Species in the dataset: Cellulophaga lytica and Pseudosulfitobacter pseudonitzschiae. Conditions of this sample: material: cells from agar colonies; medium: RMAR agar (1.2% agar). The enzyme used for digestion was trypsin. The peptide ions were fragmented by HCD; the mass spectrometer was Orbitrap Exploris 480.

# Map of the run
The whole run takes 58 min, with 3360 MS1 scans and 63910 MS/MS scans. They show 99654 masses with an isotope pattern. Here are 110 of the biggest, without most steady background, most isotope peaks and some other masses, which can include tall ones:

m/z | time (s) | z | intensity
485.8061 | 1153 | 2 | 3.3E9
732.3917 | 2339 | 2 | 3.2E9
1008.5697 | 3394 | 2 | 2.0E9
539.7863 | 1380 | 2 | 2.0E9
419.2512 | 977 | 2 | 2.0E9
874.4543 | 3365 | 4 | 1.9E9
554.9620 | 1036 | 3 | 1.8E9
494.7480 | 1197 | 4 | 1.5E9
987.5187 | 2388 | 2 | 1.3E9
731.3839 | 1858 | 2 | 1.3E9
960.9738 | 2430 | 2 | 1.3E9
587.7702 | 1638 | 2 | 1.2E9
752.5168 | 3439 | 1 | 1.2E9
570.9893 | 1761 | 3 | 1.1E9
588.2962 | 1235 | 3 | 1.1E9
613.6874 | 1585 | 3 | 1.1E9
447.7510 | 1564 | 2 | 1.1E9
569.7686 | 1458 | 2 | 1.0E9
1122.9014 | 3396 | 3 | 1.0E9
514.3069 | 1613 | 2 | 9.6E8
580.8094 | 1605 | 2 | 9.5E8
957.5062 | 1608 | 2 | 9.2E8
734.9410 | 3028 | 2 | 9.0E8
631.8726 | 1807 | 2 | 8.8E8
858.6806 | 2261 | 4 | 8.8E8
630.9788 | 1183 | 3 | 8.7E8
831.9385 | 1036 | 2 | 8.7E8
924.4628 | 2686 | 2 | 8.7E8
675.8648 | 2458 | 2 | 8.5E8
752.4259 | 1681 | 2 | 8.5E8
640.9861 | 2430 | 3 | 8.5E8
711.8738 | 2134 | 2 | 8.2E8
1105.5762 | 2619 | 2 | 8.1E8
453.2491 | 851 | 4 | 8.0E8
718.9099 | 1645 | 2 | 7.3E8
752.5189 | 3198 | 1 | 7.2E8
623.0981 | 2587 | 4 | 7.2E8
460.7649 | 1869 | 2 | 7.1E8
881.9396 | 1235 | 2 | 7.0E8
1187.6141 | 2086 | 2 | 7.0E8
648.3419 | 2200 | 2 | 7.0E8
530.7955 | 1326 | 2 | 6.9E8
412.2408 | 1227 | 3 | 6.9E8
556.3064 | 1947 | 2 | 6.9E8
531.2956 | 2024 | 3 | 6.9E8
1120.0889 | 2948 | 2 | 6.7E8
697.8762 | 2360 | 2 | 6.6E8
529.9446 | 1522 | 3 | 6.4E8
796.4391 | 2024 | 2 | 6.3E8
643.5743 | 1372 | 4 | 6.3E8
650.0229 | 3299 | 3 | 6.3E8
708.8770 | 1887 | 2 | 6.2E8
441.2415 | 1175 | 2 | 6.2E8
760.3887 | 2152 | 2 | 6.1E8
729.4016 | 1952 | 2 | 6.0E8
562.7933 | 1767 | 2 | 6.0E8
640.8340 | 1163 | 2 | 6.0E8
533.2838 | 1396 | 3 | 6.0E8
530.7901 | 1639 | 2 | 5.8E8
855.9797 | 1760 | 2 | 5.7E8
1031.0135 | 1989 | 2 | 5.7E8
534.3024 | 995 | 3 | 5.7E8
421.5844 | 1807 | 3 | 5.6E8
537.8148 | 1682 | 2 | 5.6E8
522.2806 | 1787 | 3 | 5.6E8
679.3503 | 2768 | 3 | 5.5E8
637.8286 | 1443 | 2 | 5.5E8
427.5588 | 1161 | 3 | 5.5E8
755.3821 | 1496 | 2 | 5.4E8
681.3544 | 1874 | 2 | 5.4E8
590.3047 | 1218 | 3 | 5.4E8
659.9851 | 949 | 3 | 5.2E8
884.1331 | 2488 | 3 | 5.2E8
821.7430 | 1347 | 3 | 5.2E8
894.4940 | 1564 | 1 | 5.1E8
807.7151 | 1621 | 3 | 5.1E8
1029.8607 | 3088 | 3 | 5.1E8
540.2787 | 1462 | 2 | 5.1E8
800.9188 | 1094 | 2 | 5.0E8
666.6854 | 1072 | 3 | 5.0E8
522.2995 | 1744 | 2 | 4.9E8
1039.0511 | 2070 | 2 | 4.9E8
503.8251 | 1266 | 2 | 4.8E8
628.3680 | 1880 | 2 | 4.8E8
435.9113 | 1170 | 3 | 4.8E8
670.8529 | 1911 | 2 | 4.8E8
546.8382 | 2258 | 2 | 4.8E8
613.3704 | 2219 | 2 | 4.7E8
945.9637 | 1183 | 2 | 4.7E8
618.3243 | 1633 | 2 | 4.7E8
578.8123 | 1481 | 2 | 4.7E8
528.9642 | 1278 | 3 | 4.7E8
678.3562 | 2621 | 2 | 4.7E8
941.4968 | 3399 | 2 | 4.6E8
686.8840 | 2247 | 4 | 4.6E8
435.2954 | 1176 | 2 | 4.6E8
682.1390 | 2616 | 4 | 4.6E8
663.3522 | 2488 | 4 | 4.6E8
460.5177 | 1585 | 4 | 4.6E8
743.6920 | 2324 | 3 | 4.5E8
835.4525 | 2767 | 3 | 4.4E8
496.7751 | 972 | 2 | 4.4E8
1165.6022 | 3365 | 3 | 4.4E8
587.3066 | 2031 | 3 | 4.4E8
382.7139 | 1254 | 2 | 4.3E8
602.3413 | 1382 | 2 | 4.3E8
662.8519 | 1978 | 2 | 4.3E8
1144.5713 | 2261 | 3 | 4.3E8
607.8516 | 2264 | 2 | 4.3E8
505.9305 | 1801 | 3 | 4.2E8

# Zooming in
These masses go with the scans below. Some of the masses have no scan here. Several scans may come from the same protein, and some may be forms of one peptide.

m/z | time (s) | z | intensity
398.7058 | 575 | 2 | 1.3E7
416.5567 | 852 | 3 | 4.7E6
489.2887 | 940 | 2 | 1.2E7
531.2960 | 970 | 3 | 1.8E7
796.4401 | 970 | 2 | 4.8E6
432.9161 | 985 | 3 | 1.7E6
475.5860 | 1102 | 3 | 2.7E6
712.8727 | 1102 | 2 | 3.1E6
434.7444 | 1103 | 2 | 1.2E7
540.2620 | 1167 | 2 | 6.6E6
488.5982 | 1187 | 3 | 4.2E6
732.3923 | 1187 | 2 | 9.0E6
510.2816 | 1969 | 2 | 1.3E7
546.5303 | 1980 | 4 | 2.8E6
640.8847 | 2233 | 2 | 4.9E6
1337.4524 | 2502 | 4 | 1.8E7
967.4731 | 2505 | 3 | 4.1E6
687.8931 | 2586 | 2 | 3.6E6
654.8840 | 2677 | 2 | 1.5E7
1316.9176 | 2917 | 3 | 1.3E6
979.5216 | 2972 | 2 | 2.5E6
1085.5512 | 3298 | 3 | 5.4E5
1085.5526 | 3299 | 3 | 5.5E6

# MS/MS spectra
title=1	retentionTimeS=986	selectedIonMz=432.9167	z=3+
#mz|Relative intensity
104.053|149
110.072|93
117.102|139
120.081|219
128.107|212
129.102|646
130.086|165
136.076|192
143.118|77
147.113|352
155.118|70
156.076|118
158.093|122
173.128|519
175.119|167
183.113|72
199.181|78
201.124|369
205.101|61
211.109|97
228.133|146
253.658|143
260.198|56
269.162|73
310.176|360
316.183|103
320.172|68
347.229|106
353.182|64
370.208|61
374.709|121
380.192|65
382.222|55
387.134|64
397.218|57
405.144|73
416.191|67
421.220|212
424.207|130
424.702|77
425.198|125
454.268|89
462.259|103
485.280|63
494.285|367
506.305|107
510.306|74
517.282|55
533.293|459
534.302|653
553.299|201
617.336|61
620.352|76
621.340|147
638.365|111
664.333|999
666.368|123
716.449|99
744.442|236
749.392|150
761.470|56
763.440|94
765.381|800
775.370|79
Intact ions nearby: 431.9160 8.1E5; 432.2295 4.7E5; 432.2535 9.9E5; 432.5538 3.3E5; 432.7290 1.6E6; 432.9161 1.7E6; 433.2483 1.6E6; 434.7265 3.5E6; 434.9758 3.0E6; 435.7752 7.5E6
Marked peaks:
y1	147.11
y2	310.18
y3	425.20
y4	553.30
y6	763.44
y6^2+	382.22
b2	320.17
b3	421.22
b4	534.30
b5^2+	316.18
b6	744.44
b8^2+	494.29
y1-H2O	129.10
y1-NH3	130.09
b4-NH3	517.28
b8-H2O^2+	485.28
a4	506.31
a6	716.45
int PLKD	454.27
immonium Y	136.08
Proposed peptide: YRTLPLKDYK
Conf.: 0.99
Probable co-eluting peptide: VTMADSIK (2+), giving b2 201.12, y2 260.20, y3 347.23, y4 462.26, y5 533.29, y6 664.33, y7 765.38

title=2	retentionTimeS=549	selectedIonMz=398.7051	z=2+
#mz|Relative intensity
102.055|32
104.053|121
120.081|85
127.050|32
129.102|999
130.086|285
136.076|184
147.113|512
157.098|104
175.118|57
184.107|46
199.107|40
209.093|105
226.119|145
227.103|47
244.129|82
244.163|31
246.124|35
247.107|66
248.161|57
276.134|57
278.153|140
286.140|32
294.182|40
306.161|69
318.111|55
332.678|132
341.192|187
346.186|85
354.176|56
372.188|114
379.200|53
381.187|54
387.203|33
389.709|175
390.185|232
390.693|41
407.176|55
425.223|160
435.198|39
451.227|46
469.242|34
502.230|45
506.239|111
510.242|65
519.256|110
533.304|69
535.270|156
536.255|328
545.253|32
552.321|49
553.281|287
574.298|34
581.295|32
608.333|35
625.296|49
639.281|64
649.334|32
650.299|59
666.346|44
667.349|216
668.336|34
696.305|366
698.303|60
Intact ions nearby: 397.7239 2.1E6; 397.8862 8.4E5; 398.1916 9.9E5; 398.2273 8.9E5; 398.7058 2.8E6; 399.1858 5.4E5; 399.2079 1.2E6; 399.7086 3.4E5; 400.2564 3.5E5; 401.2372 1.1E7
Marked peaks:
y1	147.11
y2	278.15
y3	425.22
y5	553.28
b2	157.10
b3	244.13
b5	372.19
b6	519.26
b7	650.30
y1-NH3	130.09
y5-NH3	536.26
b3-H2O	226.12
b5-H2O	354.18
a2	129.10
int GAF	276.13
int GAFM	407.18
immonium M	104.05
immonium F	120.08
Proposed peptide: VGSGAFMK
Conf.: 0.98
Probable co-eluting peptide: VGEMMTK (2+), giving y2 248.16, b3 286.14, y3 379.20, y4 510.24, y5 639.28, y6 696.31

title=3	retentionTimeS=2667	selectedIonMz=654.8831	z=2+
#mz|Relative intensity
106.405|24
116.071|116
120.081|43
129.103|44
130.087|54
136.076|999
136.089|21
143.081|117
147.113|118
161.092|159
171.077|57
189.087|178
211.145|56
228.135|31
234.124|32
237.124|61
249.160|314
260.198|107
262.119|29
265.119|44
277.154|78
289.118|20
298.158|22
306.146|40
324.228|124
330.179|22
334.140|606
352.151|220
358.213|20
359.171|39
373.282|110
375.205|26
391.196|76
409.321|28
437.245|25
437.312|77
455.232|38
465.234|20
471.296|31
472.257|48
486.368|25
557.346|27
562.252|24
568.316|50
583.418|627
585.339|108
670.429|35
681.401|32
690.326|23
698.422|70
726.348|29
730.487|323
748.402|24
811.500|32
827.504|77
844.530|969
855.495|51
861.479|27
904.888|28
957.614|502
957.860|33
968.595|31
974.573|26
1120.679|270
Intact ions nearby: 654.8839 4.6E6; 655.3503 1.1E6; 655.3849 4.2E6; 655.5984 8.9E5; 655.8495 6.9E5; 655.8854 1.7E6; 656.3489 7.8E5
Marked peaks:
y1	147.11
y2	260.20
y3	373.28
y4	486.37
y5	583.42
y6	730.49
y7	844.53
y8	957.61
y9	1120.68
b2	189.09
b3	352.15
b4	465.23
b6	726.35
y1-H2O	129.10
y1-NH3	130.09
y7-NH3	827.50
b2-H2O	171.08
b3-H2O	334.14
b5-NH3	562.25
a2	161.09
int PL	211.15
int IN	228.14
int NF-CO	234.12
int TY-CO	237.12
int YI-CO	249.16
int NF	262.12
int TY	265.12
int YI	277.15
int PLL	324.23
int FPL	358.21
int NFP	359.17
int INF	375.21
int YIN	391.20
int PLLL	437.31
int FPLL	471.30
int INFP	472.26
immonium F	120.08
immonium Y	136.08
Proposed peptide: STYINFPLLLK
Conf.: 0.99

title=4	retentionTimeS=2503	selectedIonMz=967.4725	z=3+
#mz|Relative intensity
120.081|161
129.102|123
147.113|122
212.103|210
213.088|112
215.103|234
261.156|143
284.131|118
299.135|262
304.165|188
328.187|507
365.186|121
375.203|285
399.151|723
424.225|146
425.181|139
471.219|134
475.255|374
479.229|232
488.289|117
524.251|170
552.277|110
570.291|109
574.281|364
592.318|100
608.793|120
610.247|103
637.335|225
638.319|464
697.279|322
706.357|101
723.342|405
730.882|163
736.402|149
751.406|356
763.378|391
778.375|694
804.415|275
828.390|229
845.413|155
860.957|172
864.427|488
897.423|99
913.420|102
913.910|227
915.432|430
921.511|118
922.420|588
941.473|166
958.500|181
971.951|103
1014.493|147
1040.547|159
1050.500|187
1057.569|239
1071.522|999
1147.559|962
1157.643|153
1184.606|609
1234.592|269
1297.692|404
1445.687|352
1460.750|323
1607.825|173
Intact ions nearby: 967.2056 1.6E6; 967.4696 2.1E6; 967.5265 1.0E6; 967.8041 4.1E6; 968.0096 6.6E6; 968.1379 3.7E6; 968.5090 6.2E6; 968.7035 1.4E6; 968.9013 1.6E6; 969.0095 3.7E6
Marked peaks:
y1	147.11
y3	365.19
y4	479.23
y5	592.32
y6	706.36
y7	763.38
y8	864.43
y9	1050.50
y10	1147.56
y10^2+	574.28
y11	1234.59
y13	1445.69
y13^2+	723.34
y17^2+	922.42
y18^2+	971.95
b3	304.17
b4	375.20
b5	488.29
b8	845.41
b9	958.50
b10	1057.57
y11-H2O^2+	608.79
y17-H2O^2+	913.42
y17-NH3^2+	913.91
b8-NH3	828.39
b9-NH3	941.47
b10-NH3	1040.55
a2	129.10
int PN	212.10
int PD	213.09
int PNS	299.14
int PDAD	399.15
int INNE	471.22
int PDADPN	610.25
immonium F	120.08
Proposed peptide: GVFAINNELVPDADPNSPWTGNINSMK
Conf.: 0.99
Probable co-eluting peptide: DVIFYLIGVHPEYQNK (2+), giving b2 215.10, y2 261.16, b3 328.19, b4 475.26, y4 552.28, b5 638.32, b6 751.41, y6 778.38, y7 915.43, b8 921.51, y9 1071.52, b10 1157.64, y10 1184.61, y11 1297.69, y12 1460.75, y13 1607.83

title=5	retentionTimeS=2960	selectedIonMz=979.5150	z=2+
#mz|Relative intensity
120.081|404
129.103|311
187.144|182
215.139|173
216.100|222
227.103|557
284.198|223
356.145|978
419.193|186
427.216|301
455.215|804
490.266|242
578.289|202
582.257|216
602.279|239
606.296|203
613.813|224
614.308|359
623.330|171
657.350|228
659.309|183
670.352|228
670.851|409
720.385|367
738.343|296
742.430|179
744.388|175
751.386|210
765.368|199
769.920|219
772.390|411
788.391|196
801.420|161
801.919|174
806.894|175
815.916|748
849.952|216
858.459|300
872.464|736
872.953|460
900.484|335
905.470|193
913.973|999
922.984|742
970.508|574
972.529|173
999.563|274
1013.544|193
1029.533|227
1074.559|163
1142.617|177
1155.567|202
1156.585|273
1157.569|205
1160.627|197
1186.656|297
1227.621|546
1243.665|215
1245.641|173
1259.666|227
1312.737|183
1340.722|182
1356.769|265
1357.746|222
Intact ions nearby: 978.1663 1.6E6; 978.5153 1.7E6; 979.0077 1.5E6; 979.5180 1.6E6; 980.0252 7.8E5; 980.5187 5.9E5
Marked peaks: no assignments
Proposed peptide: unidentified

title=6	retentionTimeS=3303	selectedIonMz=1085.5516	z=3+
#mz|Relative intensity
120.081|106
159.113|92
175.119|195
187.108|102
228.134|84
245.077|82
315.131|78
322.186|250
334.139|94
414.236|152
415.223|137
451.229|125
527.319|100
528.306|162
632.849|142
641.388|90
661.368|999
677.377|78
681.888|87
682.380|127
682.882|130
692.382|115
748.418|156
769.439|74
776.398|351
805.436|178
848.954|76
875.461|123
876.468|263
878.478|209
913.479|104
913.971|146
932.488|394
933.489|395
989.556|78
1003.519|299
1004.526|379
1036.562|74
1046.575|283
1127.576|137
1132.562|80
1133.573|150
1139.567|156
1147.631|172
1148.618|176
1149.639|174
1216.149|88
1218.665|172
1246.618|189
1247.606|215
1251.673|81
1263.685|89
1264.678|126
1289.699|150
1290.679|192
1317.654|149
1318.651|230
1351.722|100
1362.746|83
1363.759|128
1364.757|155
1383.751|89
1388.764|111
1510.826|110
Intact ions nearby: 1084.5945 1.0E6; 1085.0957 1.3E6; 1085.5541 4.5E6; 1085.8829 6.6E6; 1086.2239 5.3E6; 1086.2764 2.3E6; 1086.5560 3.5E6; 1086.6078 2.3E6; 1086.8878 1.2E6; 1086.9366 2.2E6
Marked peaks:
y1	175.12
y2	322.19
y3	451.23
y5	661.37
y6	776.40
y7	875.46
y8	932.49
y9	1003.52
y10	1132.56
y11	1246.62
y12	1317.65
y23^2+	1247.61
b2	187.11
b4	414.24
b5	527.32
b10	1036.56
b11	1149.64
b12	1263.69
b13	1362.75
b13^2+	681.89
a2	159.11
int IN	228.13
int DE	245.08
int ANE	315.13
int FAD	334.14
immonium F	120.08
y8 13C	933.49
b12 13C	1264.68
y12 13C	1318.65
b13 13C	1363.76
b13 13C2	1364.76
Proposed peptide: SVINIPHGFAINVFADELANEAGVDPLEFR
Conf.: 0.90

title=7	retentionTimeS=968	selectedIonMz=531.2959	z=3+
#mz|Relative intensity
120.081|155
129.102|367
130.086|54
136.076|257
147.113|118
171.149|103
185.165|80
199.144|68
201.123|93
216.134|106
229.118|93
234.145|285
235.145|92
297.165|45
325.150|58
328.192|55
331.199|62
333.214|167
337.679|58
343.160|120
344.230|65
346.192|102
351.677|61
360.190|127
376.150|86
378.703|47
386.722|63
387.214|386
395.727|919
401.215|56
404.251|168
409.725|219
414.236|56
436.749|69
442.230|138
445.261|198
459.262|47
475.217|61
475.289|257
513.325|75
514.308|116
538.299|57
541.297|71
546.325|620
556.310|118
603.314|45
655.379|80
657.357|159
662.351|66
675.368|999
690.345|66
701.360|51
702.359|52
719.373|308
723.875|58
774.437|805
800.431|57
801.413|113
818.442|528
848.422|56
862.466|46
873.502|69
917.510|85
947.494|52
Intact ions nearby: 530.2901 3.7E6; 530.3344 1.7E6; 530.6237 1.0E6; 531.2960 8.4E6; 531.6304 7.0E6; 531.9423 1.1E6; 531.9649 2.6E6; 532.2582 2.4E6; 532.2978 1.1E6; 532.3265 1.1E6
Marked peaks:
y1	147.11
y2	234.15
y3	333.21
y4	404.25
y5	475.29
y6	546.33
y7	675.37
y8	774.44
y9	873.50
b2	216.13
b3	344.23
b5	556.31
b6	719.37
b6^2+	360.19
b7	818.44
b7^2+	409.73
b8	917.51
b8^2+	459.26
y1-H2O	129.10
y1-NH3	130.09
y7-H2O	657.36
y14-NH3^2+	723.88
b5-H2O	538.30
b6-H2O	701.36
b6-NH3^2+	351.68
b7-H2O	800.43
b7-NH3	801.41
b7-NH3^2+	401.22
int VV-CO	171.15
int VV	199.14
int VE-CO	201.12
int VE	229.12
int EAAA	343.16
int PDY	376.15
int PDYV	475.22
immonium Y	136.08
Proposed peptide: KSKPDYVVEAAAVSK
Conf.: 0.99

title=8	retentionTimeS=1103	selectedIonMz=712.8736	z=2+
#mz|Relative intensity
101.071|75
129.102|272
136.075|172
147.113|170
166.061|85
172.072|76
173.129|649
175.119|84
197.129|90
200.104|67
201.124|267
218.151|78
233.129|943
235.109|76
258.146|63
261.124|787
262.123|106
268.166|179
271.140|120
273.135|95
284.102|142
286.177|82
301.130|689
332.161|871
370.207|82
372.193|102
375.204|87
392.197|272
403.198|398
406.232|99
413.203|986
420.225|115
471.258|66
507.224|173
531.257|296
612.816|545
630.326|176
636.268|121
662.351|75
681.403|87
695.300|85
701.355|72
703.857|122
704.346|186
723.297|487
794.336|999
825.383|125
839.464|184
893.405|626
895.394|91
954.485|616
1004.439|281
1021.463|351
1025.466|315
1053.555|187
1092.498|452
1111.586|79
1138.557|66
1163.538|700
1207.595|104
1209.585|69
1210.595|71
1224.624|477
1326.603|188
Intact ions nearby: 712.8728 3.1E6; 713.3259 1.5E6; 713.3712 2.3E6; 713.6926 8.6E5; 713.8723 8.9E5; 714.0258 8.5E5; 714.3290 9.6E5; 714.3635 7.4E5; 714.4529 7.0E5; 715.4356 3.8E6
Marked peaks:
y1	147.11
y4	406.23
y6	681.40
y8	839.46
y9	954.49
y10	1053.56
y12	1224.62
y12^2+	612.82
y13^2+	662.35
b2	201.12
b3	258.15
b4	372.19
b5	471.26
y1-H2O	129.10
y12-NH3	1207.60
a2	173.13
int VGN	271.14
int VGNV	370.21
Proposed peptide: TVGNVDSAFKSATK
Conf.: 0.99

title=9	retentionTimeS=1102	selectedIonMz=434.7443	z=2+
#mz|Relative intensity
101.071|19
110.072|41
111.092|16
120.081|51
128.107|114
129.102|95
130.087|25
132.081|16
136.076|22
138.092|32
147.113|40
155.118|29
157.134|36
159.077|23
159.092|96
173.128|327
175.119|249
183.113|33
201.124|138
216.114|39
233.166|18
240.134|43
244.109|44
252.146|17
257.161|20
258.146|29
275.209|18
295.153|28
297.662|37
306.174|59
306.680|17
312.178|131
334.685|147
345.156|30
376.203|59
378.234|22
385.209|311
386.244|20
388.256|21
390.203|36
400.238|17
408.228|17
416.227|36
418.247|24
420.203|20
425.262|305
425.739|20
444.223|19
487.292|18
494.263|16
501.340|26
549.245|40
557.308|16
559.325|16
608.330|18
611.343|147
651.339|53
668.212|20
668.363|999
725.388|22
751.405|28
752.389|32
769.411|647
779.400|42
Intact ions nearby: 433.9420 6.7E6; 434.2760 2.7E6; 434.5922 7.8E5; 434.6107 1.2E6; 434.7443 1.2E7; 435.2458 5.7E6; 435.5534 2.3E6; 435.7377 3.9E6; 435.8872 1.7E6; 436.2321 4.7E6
Marked peaks:
y1	175.12
y2	312.18
y3	425.26
y4	611.34
y4^2+	306.17
y5	668.36
y5^2+	334.69
y6	769.41
y6^2+	385.21
b2	201.12
b3	258.15
b4	444.22
b5	557.31
y2-NH3	295.15
y4-NH3^2+	297.66
y5-NH3	651.34
y6-H2O	751.41
y6-NH3	752.39
y6-H2O^2+	376.20
b2-H2O	183.11
b3-H2O	240.13
a2	173.13
a4	416.23
precursor-H2O^2+	425.74
int TG	159.08
int GW-CO	216.11
int GW	244.11
int TGW	345.16
immonium H	110.07
immonium W	159.09
Proposed peptide: VTGWLHR
Conf.: 0.99

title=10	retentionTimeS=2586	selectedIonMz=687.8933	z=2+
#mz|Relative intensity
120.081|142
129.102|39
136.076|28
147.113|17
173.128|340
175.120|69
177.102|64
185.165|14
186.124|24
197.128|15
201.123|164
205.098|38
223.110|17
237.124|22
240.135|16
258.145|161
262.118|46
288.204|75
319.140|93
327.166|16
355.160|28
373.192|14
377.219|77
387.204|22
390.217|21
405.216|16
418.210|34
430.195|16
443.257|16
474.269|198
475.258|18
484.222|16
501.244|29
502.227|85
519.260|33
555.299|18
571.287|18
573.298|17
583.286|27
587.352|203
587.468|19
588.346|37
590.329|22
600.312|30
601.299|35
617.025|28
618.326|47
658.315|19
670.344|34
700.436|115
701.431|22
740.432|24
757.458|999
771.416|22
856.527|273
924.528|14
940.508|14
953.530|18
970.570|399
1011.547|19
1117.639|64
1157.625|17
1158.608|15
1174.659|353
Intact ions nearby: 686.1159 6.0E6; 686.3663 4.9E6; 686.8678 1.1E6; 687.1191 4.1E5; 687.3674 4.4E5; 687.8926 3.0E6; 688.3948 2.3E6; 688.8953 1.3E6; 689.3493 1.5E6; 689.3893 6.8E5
Marked peaks:
y1	175.12
y2	288.20
y4	474.27
y5	587.35
y6	700.44
y7	757.46
y8	856.53
y9	970.57
y10	1117.64
y11	1174.66
b2	201.12
b3	258.15
b4	405.22
b5	519.26
b6	618.33
y7-NH3	740.43
y11-NH3	1157.63
b3-H2O	240.14
b4-H2O	387.20
b5-H2O	501.24
b5-NH3	502.23
b6-H2O	600.31
b6-NH3	601.30
b7-NH3	658.32
a2	173.13
a4	377.22
a6	590.33
int GF-CO	177.10
int GF	205.10
int FN	262.12
int GFN	319.14
int GFNV	418.21
immonium F	120.08
Proposed peptide: SLGFNVGLIGELR
Conf.: 0.99

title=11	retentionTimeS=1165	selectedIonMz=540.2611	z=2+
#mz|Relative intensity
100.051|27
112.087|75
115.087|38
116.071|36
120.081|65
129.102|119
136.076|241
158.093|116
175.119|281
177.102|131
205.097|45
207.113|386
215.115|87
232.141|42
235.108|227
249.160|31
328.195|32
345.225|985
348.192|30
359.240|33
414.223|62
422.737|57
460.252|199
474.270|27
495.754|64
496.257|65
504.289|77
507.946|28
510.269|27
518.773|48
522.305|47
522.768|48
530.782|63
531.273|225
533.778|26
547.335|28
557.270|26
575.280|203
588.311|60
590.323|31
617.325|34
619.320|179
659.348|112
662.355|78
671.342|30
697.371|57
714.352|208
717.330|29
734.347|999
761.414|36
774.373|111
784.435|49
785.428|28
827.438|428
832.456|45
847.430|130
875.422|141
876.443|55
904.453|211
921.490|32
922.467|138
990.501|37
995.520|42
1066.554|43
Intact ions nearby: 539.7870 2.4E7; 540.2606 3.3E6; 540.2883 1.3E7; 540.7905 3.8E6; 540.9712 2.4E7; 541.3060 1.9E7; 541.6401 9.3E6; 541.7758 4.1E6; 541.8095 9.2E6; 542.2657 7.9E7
Marked peaks:
y1	175.12
y3	359.24
y4	474.27
y5	588.31
y6	659.35
y7	774.37
y8	875.42
b2	205.10
y1-NH3	158.09
a2	177.10
immonium R-NH3	112.09
immonium F	120.08
Proposed peptide: GFTDANDAIR
Conf.: 0.90
Probable co-eluting peptide: VKDVIAYSKEEALR (3+), giving y5 617.33, y7 832.46, y8 995.52, y9 1066.55

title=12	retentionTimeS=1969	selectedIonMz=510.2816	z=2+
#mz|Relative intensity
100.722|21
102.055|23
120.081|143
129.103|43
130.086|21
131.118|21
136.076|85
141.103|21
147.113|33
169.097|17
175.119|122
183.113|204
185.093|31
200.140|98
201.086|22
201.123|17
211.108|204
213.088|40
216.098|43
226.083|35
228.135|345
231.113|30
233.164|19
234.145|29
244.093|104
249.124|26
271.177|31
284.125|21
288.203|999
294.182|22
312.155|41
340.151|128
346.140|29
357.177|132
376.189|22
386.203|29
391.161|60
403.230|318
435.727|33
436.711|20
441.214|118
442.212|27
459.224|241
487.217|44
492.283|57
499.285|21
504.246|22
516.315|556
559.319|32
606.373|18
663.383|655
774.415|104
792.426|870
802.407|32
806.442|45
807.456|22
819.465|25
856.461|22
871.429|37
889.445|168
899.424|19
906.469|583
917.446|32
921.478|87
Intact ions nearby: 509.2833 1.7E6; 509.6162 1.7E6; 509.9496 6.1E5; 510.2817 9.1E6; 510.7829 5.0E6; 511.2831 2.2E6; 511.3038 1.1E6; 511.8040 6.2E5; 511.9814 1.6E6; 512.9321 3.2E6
Marked peaks:
y1	175.12
y2	288.20
y3	403.23
y4	516.32
y5	663.38
y6	792.43
y7	906.47
b2	228.14
b3	357.18
b4	504.25
y2-NH3	271.18
y3-NH3	386.20
y4-NH3	499.29
y6-H2O	774.42
y7-NH3	889.45
b2-NH3	211.11
b3-NH3	340.15
b4-NH3	487.22
a2	200.14
int NE-CO	216.10
int NE-H2O	226.08
int NE	244.09
int FLD	376.19
int NEF	391.16
immonium E	102.06
immonium F	120.08
Proposed peptide: LNEFLDLR
Conf.: 0.99

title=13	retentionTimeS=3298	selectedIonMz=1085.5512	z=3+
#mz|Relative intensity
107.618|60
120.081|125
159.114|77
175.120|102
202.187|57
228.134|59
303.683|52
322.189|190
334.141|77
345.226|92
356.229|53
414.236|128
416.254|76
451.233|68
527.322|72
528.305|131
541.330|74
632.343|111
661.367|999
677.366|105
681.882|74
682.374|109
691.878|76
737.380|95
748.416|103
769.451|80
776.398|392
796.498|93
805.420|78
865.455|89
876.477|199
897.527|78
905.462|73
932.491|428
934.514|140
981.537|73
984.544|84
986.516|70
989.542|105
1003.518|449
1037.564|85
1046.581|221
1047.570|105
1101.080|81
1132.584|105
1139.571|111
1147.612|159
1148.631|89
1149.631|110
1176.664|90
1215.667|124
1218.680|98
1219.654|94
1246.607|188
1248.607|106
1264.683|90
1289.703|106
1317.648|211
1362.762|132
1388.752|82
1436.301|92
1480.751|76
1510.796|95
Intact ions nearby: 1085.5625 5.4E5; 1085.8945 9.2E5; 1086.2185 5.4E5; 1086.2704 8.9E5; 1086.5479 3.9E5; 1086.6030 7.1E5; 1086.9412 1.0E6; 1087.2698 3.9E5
Same precursor as scan 6 and at about the same time. Shared peaks include scan 6's y3, y5, y6, y8, y9, y10, y11 and y12.
Marked peaks:
y1	175.12
y2	322.19
y3	451.23
y5	661.37
y6	776.40
y8	932.49
y9	1003.52
y10	1132.58
y11	1246.61
y12	1317.65
b4	414.24
b5	527.32
b11	1149.63
b12^2+	632.34
b13	1362.76
b13^2+	681.88
a2	159.11
int IN	228.13
int FAD	334.14
immonium F	120.08
Proposed peptide: SVINIPHGFAINVFADELANEAGVDPLEFR
Conf.: 0.90

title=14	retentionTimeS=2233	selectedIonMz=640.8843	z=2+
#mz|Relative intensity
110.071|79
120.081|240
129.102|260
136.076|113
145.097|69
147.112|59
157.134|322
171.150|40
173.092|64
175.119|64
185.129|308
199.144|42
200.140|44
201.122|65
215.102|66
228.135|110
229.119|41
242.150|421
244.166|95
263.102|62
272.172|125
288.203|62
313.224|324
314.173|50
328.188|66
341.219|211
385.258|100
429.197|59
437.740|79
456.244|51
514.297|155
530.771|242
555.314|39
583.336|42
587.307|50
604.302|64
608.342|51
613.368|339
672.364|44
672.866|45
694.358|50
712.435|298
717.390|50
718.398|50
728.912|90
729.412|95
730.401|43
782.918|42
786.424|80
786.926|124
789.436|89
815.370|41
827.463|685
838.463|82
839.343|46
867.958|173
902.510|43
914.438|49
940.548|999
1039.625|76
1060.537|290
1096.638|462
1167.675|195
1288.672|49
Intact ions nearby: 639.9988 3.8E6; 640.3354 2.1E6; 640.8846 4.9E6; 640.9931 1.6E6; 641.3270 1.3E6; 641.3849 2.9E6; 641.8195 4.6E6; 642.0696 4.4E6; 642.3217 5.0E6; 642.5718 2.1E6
Marked peaks:
y1	175.12
y2	272.17
y3	385.26
y4	514.30
y5	613.37
y6	712.44
y7	827.46
y8	940.55
y9	1039.63
y10	1096.64
y11	1167.68
b2	185.13
b3	242.15
b4	341.22
a2	157.13
a4	313.22
int VV-CO	171.15
int VV	199.14
int LD-CO	201.12
int DV	215.10
int AGV	228.14
int LD	229.12
int DVV	314.17
int VLD	328.19
Proposed peptide: IAGVLDVVEIPR
Conf.: 0.99

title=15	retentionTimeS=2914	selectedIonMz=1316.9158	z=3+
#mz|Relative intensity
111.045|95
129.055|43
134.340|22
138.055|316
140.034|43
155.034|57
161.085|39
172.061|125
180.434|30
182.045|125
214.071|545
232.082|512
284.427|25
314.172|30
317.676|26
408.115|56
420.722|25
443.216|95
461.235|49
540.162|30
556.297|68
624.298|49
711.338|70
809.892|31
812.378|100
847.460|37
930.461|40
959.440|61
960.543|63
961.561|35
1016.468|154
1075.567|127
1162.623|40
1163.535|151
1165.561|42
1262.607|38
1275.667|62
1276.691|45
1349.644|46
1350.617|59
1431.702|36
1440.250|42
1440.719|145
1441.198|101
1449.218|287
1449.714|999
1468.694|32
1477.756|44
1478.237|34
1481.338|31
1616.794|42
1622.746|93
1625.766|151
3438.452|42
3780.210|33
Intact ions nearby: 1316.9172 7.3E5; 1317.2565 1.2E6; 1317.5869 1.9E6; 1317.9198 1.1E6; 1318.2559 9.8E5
Marked peaks: no assignments
Proposed peptide: unknown

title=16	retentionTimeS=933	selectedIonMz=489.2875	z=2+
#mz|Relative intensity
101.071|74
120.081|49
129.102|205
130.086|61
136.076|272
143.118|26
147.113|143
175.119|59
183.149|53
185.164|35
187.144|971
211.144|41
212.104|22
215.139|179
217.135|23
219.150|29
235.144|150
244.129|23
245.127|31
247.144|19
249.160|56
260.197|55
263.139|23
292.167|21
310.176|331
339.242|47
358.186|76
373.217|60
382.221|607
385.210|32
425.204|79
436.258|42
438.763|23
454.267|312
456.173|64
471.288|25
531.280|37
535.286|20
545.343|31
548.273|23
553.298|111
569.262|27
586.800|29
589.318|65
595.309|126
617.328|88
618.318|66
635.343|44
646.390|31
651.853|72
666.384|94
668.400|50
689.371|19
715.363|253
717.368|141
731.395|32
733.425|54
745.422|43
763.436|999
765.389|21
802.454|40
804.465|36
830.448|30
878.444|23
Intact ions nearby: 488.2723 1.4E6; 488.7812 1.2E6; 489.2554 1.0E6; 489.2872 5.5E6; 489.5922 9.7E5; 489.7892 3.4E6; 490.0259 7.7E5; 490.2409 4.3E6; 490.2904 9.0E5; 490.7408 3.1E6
Compared with scan 1, this peptide measures about 319.17 Da lighter. Shared peaks include scan 1's y1, y2, y3, y4, y6 and y6^2+. Moved by the same mass: that scan's b4 to 215.14 (b2 here).
Marked peaks:
y1	147.11
y2	310.18
y3	425.20
y4	553.30
y5	666.38
y6	763.44
y6^2+	382.22
y7^2+	438.76
b2	215.14
b6	668.40
y1-H2O	129.10
y1-NH3	130.09
y2-H2O	292.17
y4-H2O	535.29
y6-H2O	745.42
y6-H2O^2+	373.22
a2	187.14
int LP-CO	183.15
int LP	211.14
int KD	244.13
int PLK	339.24
int PLKD	454.27
int PLKDY	617.33
immonium Y	136.08
Proposed peptide: TLPLKDYK
Conf.: 0.99

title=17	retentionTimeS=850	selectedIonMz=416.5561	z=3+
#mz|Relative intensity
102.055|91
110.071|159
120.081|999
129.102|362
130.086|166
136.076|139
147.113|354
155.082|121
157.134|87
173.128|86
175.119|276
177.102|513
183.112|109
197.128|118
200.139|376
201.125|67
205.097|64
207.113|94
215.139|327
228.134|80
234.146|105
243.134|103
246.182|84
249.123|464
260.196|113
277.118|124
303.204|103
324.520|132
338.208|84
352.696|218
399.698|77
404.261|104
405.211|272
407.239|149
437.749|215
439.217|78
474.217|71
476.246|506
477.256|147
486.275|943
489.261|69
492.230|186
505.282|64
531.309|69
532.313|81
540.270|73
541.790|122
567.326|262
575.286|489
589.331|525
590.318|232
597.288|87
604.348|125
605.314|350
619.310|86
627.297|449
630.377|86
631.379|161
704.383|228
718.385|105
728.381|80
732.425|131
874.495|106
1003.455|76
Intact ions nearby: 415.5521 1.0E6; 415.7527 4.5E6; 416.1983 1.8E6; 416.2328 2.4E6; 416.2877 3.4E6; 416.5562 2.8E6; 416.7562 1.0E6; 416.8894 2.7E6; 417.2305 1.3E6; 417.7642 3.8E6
Marked peaks:
y1	175.12
y3	404.26
y4	567.33
y5	704.38
y5^2+	352.70
y7	874.50
y7^2+	437.75
y8^2+	486.28
y8^3+	324.52
b2	277.12
y9-H2O^2+	541.79
a2	249.12
immonium E	102.06
immonium H	110.07
immonium F	120.08
immonium Y	136.08
Proposed peptide: FEPGLHYTKR
Conf.: 0.99

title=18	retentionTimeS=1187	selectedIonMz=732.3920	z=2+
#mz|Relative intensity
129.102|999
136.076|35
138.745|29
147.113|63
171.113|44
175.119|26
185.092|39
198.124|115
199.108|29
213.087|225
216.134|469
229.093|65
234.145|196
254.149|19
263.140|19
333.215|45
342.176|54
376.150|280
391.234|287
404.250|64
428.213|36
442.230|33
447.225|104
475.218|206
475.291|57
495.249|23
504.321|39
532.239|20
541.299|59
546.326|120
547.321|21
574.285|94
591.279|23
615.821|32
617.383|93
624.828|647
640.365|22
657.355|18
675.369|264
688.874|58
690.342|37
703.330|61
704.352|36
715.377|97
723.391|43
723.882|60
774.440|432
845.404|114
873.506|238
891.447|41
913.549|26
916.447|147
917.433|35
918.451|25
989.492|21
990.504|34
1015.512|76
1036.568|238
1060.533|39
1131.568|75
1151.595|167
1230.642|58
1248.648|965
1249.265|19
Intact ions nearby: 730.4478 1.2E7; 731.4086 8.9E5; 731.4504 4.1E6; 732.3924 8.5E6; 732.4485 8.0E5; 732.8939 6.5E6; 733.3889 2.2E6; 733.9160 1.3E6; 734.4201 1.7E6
Compared with scan 7, this peptide measures about 128.10 Da lighter. The peaks in common include that scan's y2, y3, y4, y5, y6, y7, y8 and y9. Moved by the same mass: that scan's b3 to 216.13 (b2 here), b5 to 428.21 (b4 here), b6 to 591.28 (b5 here), b7 to 690.34 (b6 here).
Marked peaks:
y1	147.11
y2	234.15
y3	333.22
y4	404.25
y5	475.29
y6	546.33
y7	675.37
y8	774.44
y9	873.51
y10	1036.57
y11	1151.60
y12	1248.65
y12^2+	624.83
y13^2+	688.87
b2	216.13
b4	428.21
b5	591.28
b6	690.34
b8	918.45
b9	989.49
b9^2+	495.25
b10	1060.53
b11	1131.57
b12	1230.64
b12^2+	615.82
y1-H2O	129.10
y7-H2O	657.36
b2-H2O	198.12
b2-NH3	199.11
precursor-H2O^2+	723.39
precursor-NH3^2+	723.88
int AV	171.11
int PD-CO	185.09
int PD	213.09
int YV	263.14
int PDY	376.15
int PDYV	475.22
int PDYVV	574.29
int PDYVVE	703.33
immonium Y	136.08
Proposed peptide: SKPDYVVEAAAVSK
Conf.: 0.99

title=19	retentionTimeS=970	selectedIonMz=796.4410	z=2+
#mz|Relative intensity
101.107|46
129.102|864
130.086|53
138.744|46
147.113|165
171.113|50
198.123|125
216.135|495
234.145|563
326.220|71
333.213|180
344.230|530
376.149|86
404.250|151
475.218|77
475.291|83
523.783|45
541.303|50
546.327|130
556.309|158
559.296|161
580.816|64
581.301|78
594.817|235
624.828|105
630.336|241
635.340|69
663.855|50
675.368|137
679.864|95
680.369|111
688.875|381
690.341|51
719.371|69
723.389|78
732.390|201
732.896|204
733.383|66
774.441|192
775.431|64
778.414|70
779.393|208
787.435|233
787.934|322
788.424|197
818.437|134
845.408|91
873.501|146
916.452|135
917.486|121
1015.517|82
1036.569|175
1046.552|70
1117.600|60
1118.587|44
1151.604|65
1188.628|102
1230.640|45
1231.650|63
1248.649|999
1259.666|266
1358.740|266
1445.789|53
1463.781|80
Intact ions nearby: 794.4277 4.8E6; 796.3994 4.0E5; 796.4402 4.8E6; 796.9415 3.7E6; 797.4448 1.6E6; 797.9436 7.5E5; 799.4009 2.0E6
The same neutral mass as scan 7, at another charge and at about the same time. The peaks in common include scan 7's y2, y3, y4, y5, y6, y7, y8 and y9.
Marked peaks:
y1	147.11
y2	234.15
y3	333.21
y4	404.25
y5	475.29
y6	546.33
y7	675.37
y8	774.44
y9	873.50
y10	1036.57
y11	1151.60
y12	1248.65
y12^2+	624.83
y13^2+	688.88
y14	1463.78
y14^2+	732.39
b2	216.14
b3	344.23
b5	556.31
b6	719.37
b7	818.44
b9	1046.55
b9^2+	523.78
b10	1117.60
b10^2+	559.30
b11	1188.63
b11^2+	594.82
b12	1259.67
b12^2+	630.34
b13	1358.74
b13^2+	679.86
b14^2+	723.39
y1-H2O	129.10
y1-NH3	130.09
y12-H2O	1230.64
y13-NH3^2+	680.37
b2-H2O	198.12
b3-H2O	326.22
a1	101.11
precursor-H2O^2+	787.44
precursor-NH3^2+	787.93
int AV	171.11
int PDY	376.15
int PDYV	475.22
y14^2+ 13C	732.90
y12-H2O 13C	1231.65
Proposed peptide: KSKPDYVVEAAAVSK
Conf.: 0.99

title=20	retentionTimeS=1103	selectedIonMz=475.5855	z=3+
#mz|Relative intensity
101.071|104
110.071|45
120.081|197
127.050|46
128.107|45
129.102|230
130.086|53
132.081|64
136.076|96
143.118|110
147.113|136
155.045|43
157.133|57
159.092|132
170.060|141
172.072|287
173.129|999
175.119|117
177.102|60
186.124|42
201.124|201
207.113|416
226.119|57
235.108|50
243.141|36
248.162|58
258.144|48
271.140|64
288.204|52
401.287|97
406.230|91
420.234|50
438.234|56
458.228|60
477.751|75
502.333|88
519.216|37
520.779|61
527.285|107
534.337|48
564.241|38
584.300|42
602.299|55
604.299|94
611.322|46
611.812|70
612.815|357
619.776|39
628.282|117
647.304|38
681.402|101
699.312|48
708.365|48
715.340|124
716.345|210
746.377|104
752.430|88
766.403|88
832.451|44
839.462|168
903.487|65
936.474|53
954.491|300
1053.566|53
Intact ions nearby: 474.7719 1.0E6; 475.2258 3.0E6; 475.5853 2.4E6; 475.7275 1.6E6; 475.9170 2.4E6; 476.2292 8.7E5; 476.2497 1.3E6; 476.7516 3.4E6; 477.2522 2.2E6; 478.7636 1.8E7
Same neutral mass as scan 8, in a different charge state and at about the same time. Recurring here: scan 8's b3, y1, y4, y6, y8, y9, y10 and y12^2+.
Marked peaks:
y1	147.11
y2	248.16
y4	406.23
y6	681.40
y7	752.43
y8	839.46
y8^2+	420.23
y9	954.49
y9^2+	477.75
y10	1053.57
y10^2+	527.29
y11^2+	584.30
y12^2+	612.82
b2	201.12
b3	258.14
y1-H2O	129.10
y1-NH3	130.09
y9-H2O	936.47
y12-NH3^2+	604.30
a2	173.13
int GN	172.07
int VGN	271.14
immonium F	120.08
Proposed peptide: TVGNVDSAFKSATK
Conf.: 0.99

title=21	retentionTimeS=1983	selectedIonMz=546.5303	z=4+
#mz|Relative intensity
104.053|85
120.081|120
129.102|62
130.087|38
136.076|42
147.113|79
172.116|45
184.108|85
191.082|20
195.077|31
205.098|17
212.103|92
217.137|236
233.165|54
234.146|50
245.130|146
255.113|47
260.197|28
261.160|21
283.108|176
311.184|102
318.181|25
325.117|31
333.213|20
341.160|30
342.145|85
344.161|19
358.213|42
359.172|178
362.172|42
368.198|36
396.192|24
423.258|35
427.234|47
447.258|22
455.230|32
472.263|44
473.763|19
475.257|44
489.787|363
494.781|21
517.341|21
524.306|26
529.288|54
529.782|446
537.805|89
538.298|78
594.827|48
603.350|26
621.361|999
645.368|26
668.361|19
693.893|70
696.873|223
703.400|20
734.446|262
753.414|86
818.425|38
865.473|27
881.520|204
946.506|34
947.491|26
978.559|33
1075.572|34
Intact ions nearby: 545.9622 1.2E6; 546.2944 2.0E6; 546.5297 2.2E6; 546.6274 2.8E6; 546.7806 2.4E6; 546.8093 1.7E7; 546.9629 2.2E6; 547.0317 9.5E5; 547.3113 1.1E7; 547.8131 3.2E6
Marked peaks:
y11^2+	645.37
y12^2+	693.89
y3-NH3	358.21
immonium F	120.08
immonium Y	136.08
Proposed peptide: YWADNFPFIDKEGKPVTR
Conf.: 0.45
Competing matches: LMNIAVKENEMTVDNGIYK via the M+1 peak [0.25]
More than one sequence is compatible with the scan.

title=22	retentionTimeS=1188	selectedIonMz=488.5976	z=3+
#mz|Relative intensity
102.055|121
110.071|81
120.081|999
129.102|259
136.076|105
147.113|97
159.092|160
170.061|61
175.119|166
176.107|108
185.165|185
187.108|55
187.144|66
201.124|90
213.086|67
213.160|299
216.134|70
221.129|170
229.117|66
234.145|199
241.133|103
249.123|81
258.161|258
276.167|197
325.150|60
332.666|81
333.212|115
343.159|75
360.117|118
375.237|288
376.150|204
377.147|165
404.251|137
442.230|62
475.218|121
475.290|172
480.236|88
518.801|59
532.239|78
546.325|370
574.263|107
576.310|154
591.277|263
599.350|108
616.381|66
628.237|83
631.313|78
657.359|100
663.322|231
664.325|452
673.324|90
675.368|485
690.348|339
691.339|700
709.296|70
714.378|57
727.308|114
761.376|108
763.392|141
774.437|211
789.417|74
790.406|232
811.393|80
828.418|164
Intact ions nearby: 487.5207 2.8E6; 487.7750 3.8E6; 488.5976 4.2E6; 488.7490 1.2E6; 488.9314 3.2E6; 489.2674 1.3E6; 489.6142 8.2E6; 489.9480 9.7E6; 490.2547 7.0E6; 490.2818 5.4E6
Same neutral mass as scan 18, at another charge and at about the same time. Recurring here: scan 18's y1, y2, y3, y4, y5, y6, y7 and y8.
Marked peaks:
y1	147.11
y2	234.15
y3	333.21
y4	404.25
y5	475.29
y6	546.33
y7	675.37
y8	774.44
b2	216.13
b5	591.28
b6	690.35
b7	789.42
y1-H2O	129.10
y7-H2O	657.36
b6-NH3	673.32
int EAAA	343.16
int PDY	376.15
int PDYV	475.22
immonium E	102.06
immonium Y	136.08
Proposed peptide: SKPDYVVEAAAVSK
Conf.: 0.99
Probable co-eluting peptide: WVDGSGLSR (2+), giving y1 175.12, y3 375.24, y6 576.31, y7 691.34, y8 790.41

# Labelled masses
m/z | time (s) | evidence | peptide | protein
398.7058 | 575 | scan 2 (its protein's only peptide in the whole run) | VGSGAFMK | deoA (rests on one peptide)
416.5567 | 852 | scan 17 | FEPGLHYTKR | PorT protein (F0RB80)
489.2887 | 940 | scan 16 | TLPLKDYK | Aldehyde dehydrogenase (Pyrroloquinoline-quinone) (F0RBY7)
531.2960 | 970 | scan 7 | KSKPDYVVEAAAVSK | Aldehyde dehydrogenase (Pyrroloquinoline-quinone) (F0RBY7)
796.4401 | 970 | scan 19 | KSKPDYVVEAAAVSK | Aldehyde dehydrogenase (Pyrroloquinoline-quinone) (F0RBY7)
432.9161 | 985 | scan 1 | YRTLPLKDYK | Aldehyde dehydrogenase (Pyrroloquinoline-quinone) (F0RBY7)
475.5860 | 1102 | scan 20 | TVGNVDSAFKSATK | Aldehyde dehydrogenase (Pyrroloquinoline-quinone) (F0RBY7)
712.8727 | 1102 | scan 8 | TVGNVDSAFKSATK | Aldehyde dehydrogenase (Pyrroloquinoline-quinone) (F0RBY7)
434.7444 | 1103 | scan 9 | VTGWLHR | Aldehyde dehydrogenase (Pyrroloquinoline-quinone) (F0RBY7)
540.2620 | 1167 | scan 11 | GFTDANDAIR | PorT protein (F0RB80)
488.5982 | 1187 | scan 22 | SKPDYVVEAAAVSK | Aldehyde dehydrogenase (Pyrroloquinoline-quinone) (F0RBY7)
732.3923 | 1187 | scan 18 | SKPDYVVEAAAVSK | Aldehyde dehydrogenase (Pyrroloquinoline-quinone) (F0RBY7)
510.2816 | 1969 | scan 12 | LNEFLDLR | PorT protein (F0RB80)
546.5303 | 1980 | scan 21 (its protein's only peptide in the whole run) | YWADNFPFIDKEGKPVTR (only a guess) | RagB/SusD domain-containing protein (F0R9G0), if the peptide is right (rests on one peptide)
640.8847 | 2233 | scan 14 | IAGVLDVVEIPR | Aldehyde dehydrogenase (Pyrroloquinoline-quinone) (F0RBY7)
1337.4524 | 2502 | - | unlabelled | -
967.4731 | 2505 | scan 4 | GVFAINNELVPDADPNSPWTGNINSMK | PorT protein (F0RB80)
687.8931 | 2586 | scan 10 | SLGFNVGLIGELR | PorT protein (F0RB80)
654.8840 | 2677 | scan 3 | STYINFPLLLK | PorT protein (F0RB80)
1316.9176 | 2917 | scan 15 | unlabelled | -
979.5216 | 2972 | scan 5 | unlabelled | -
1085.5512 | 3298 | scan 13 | SVINIPHGFAINVFADELANEAGVDPLEFR | Aldehyde dehydrogenase (Pyrroloquinoline-quinone) (F0RBY7)
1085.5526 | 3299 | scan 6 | SVINIPHGFAINVFADELANEAGVDPLEFR | Aldehyde dehydrogenase (Pyrroloquinoline-quinone) (F0RBY7)

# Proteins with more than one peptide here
- Scans 1, 6, 7, 8, 9, 13, 14, 16, 18, 19, 20 and 22: 8 peptides of Aldehyde dehydrogenase (Pyrroloquinoline-quinone) (Celly_1798, F0RBY7). These scans cover residues 242-253, 315-328, 399-413, 452-458, 511-540 and 715-724 of its 726 residues.
- Scans 3, 4, 10, 11, 12 and 17: 6 peptides of PorT protein (Celly_0647, F0RB80). These scans cover residues 67-97, 103-112, 116-126 and 194-220 of its 231 residues.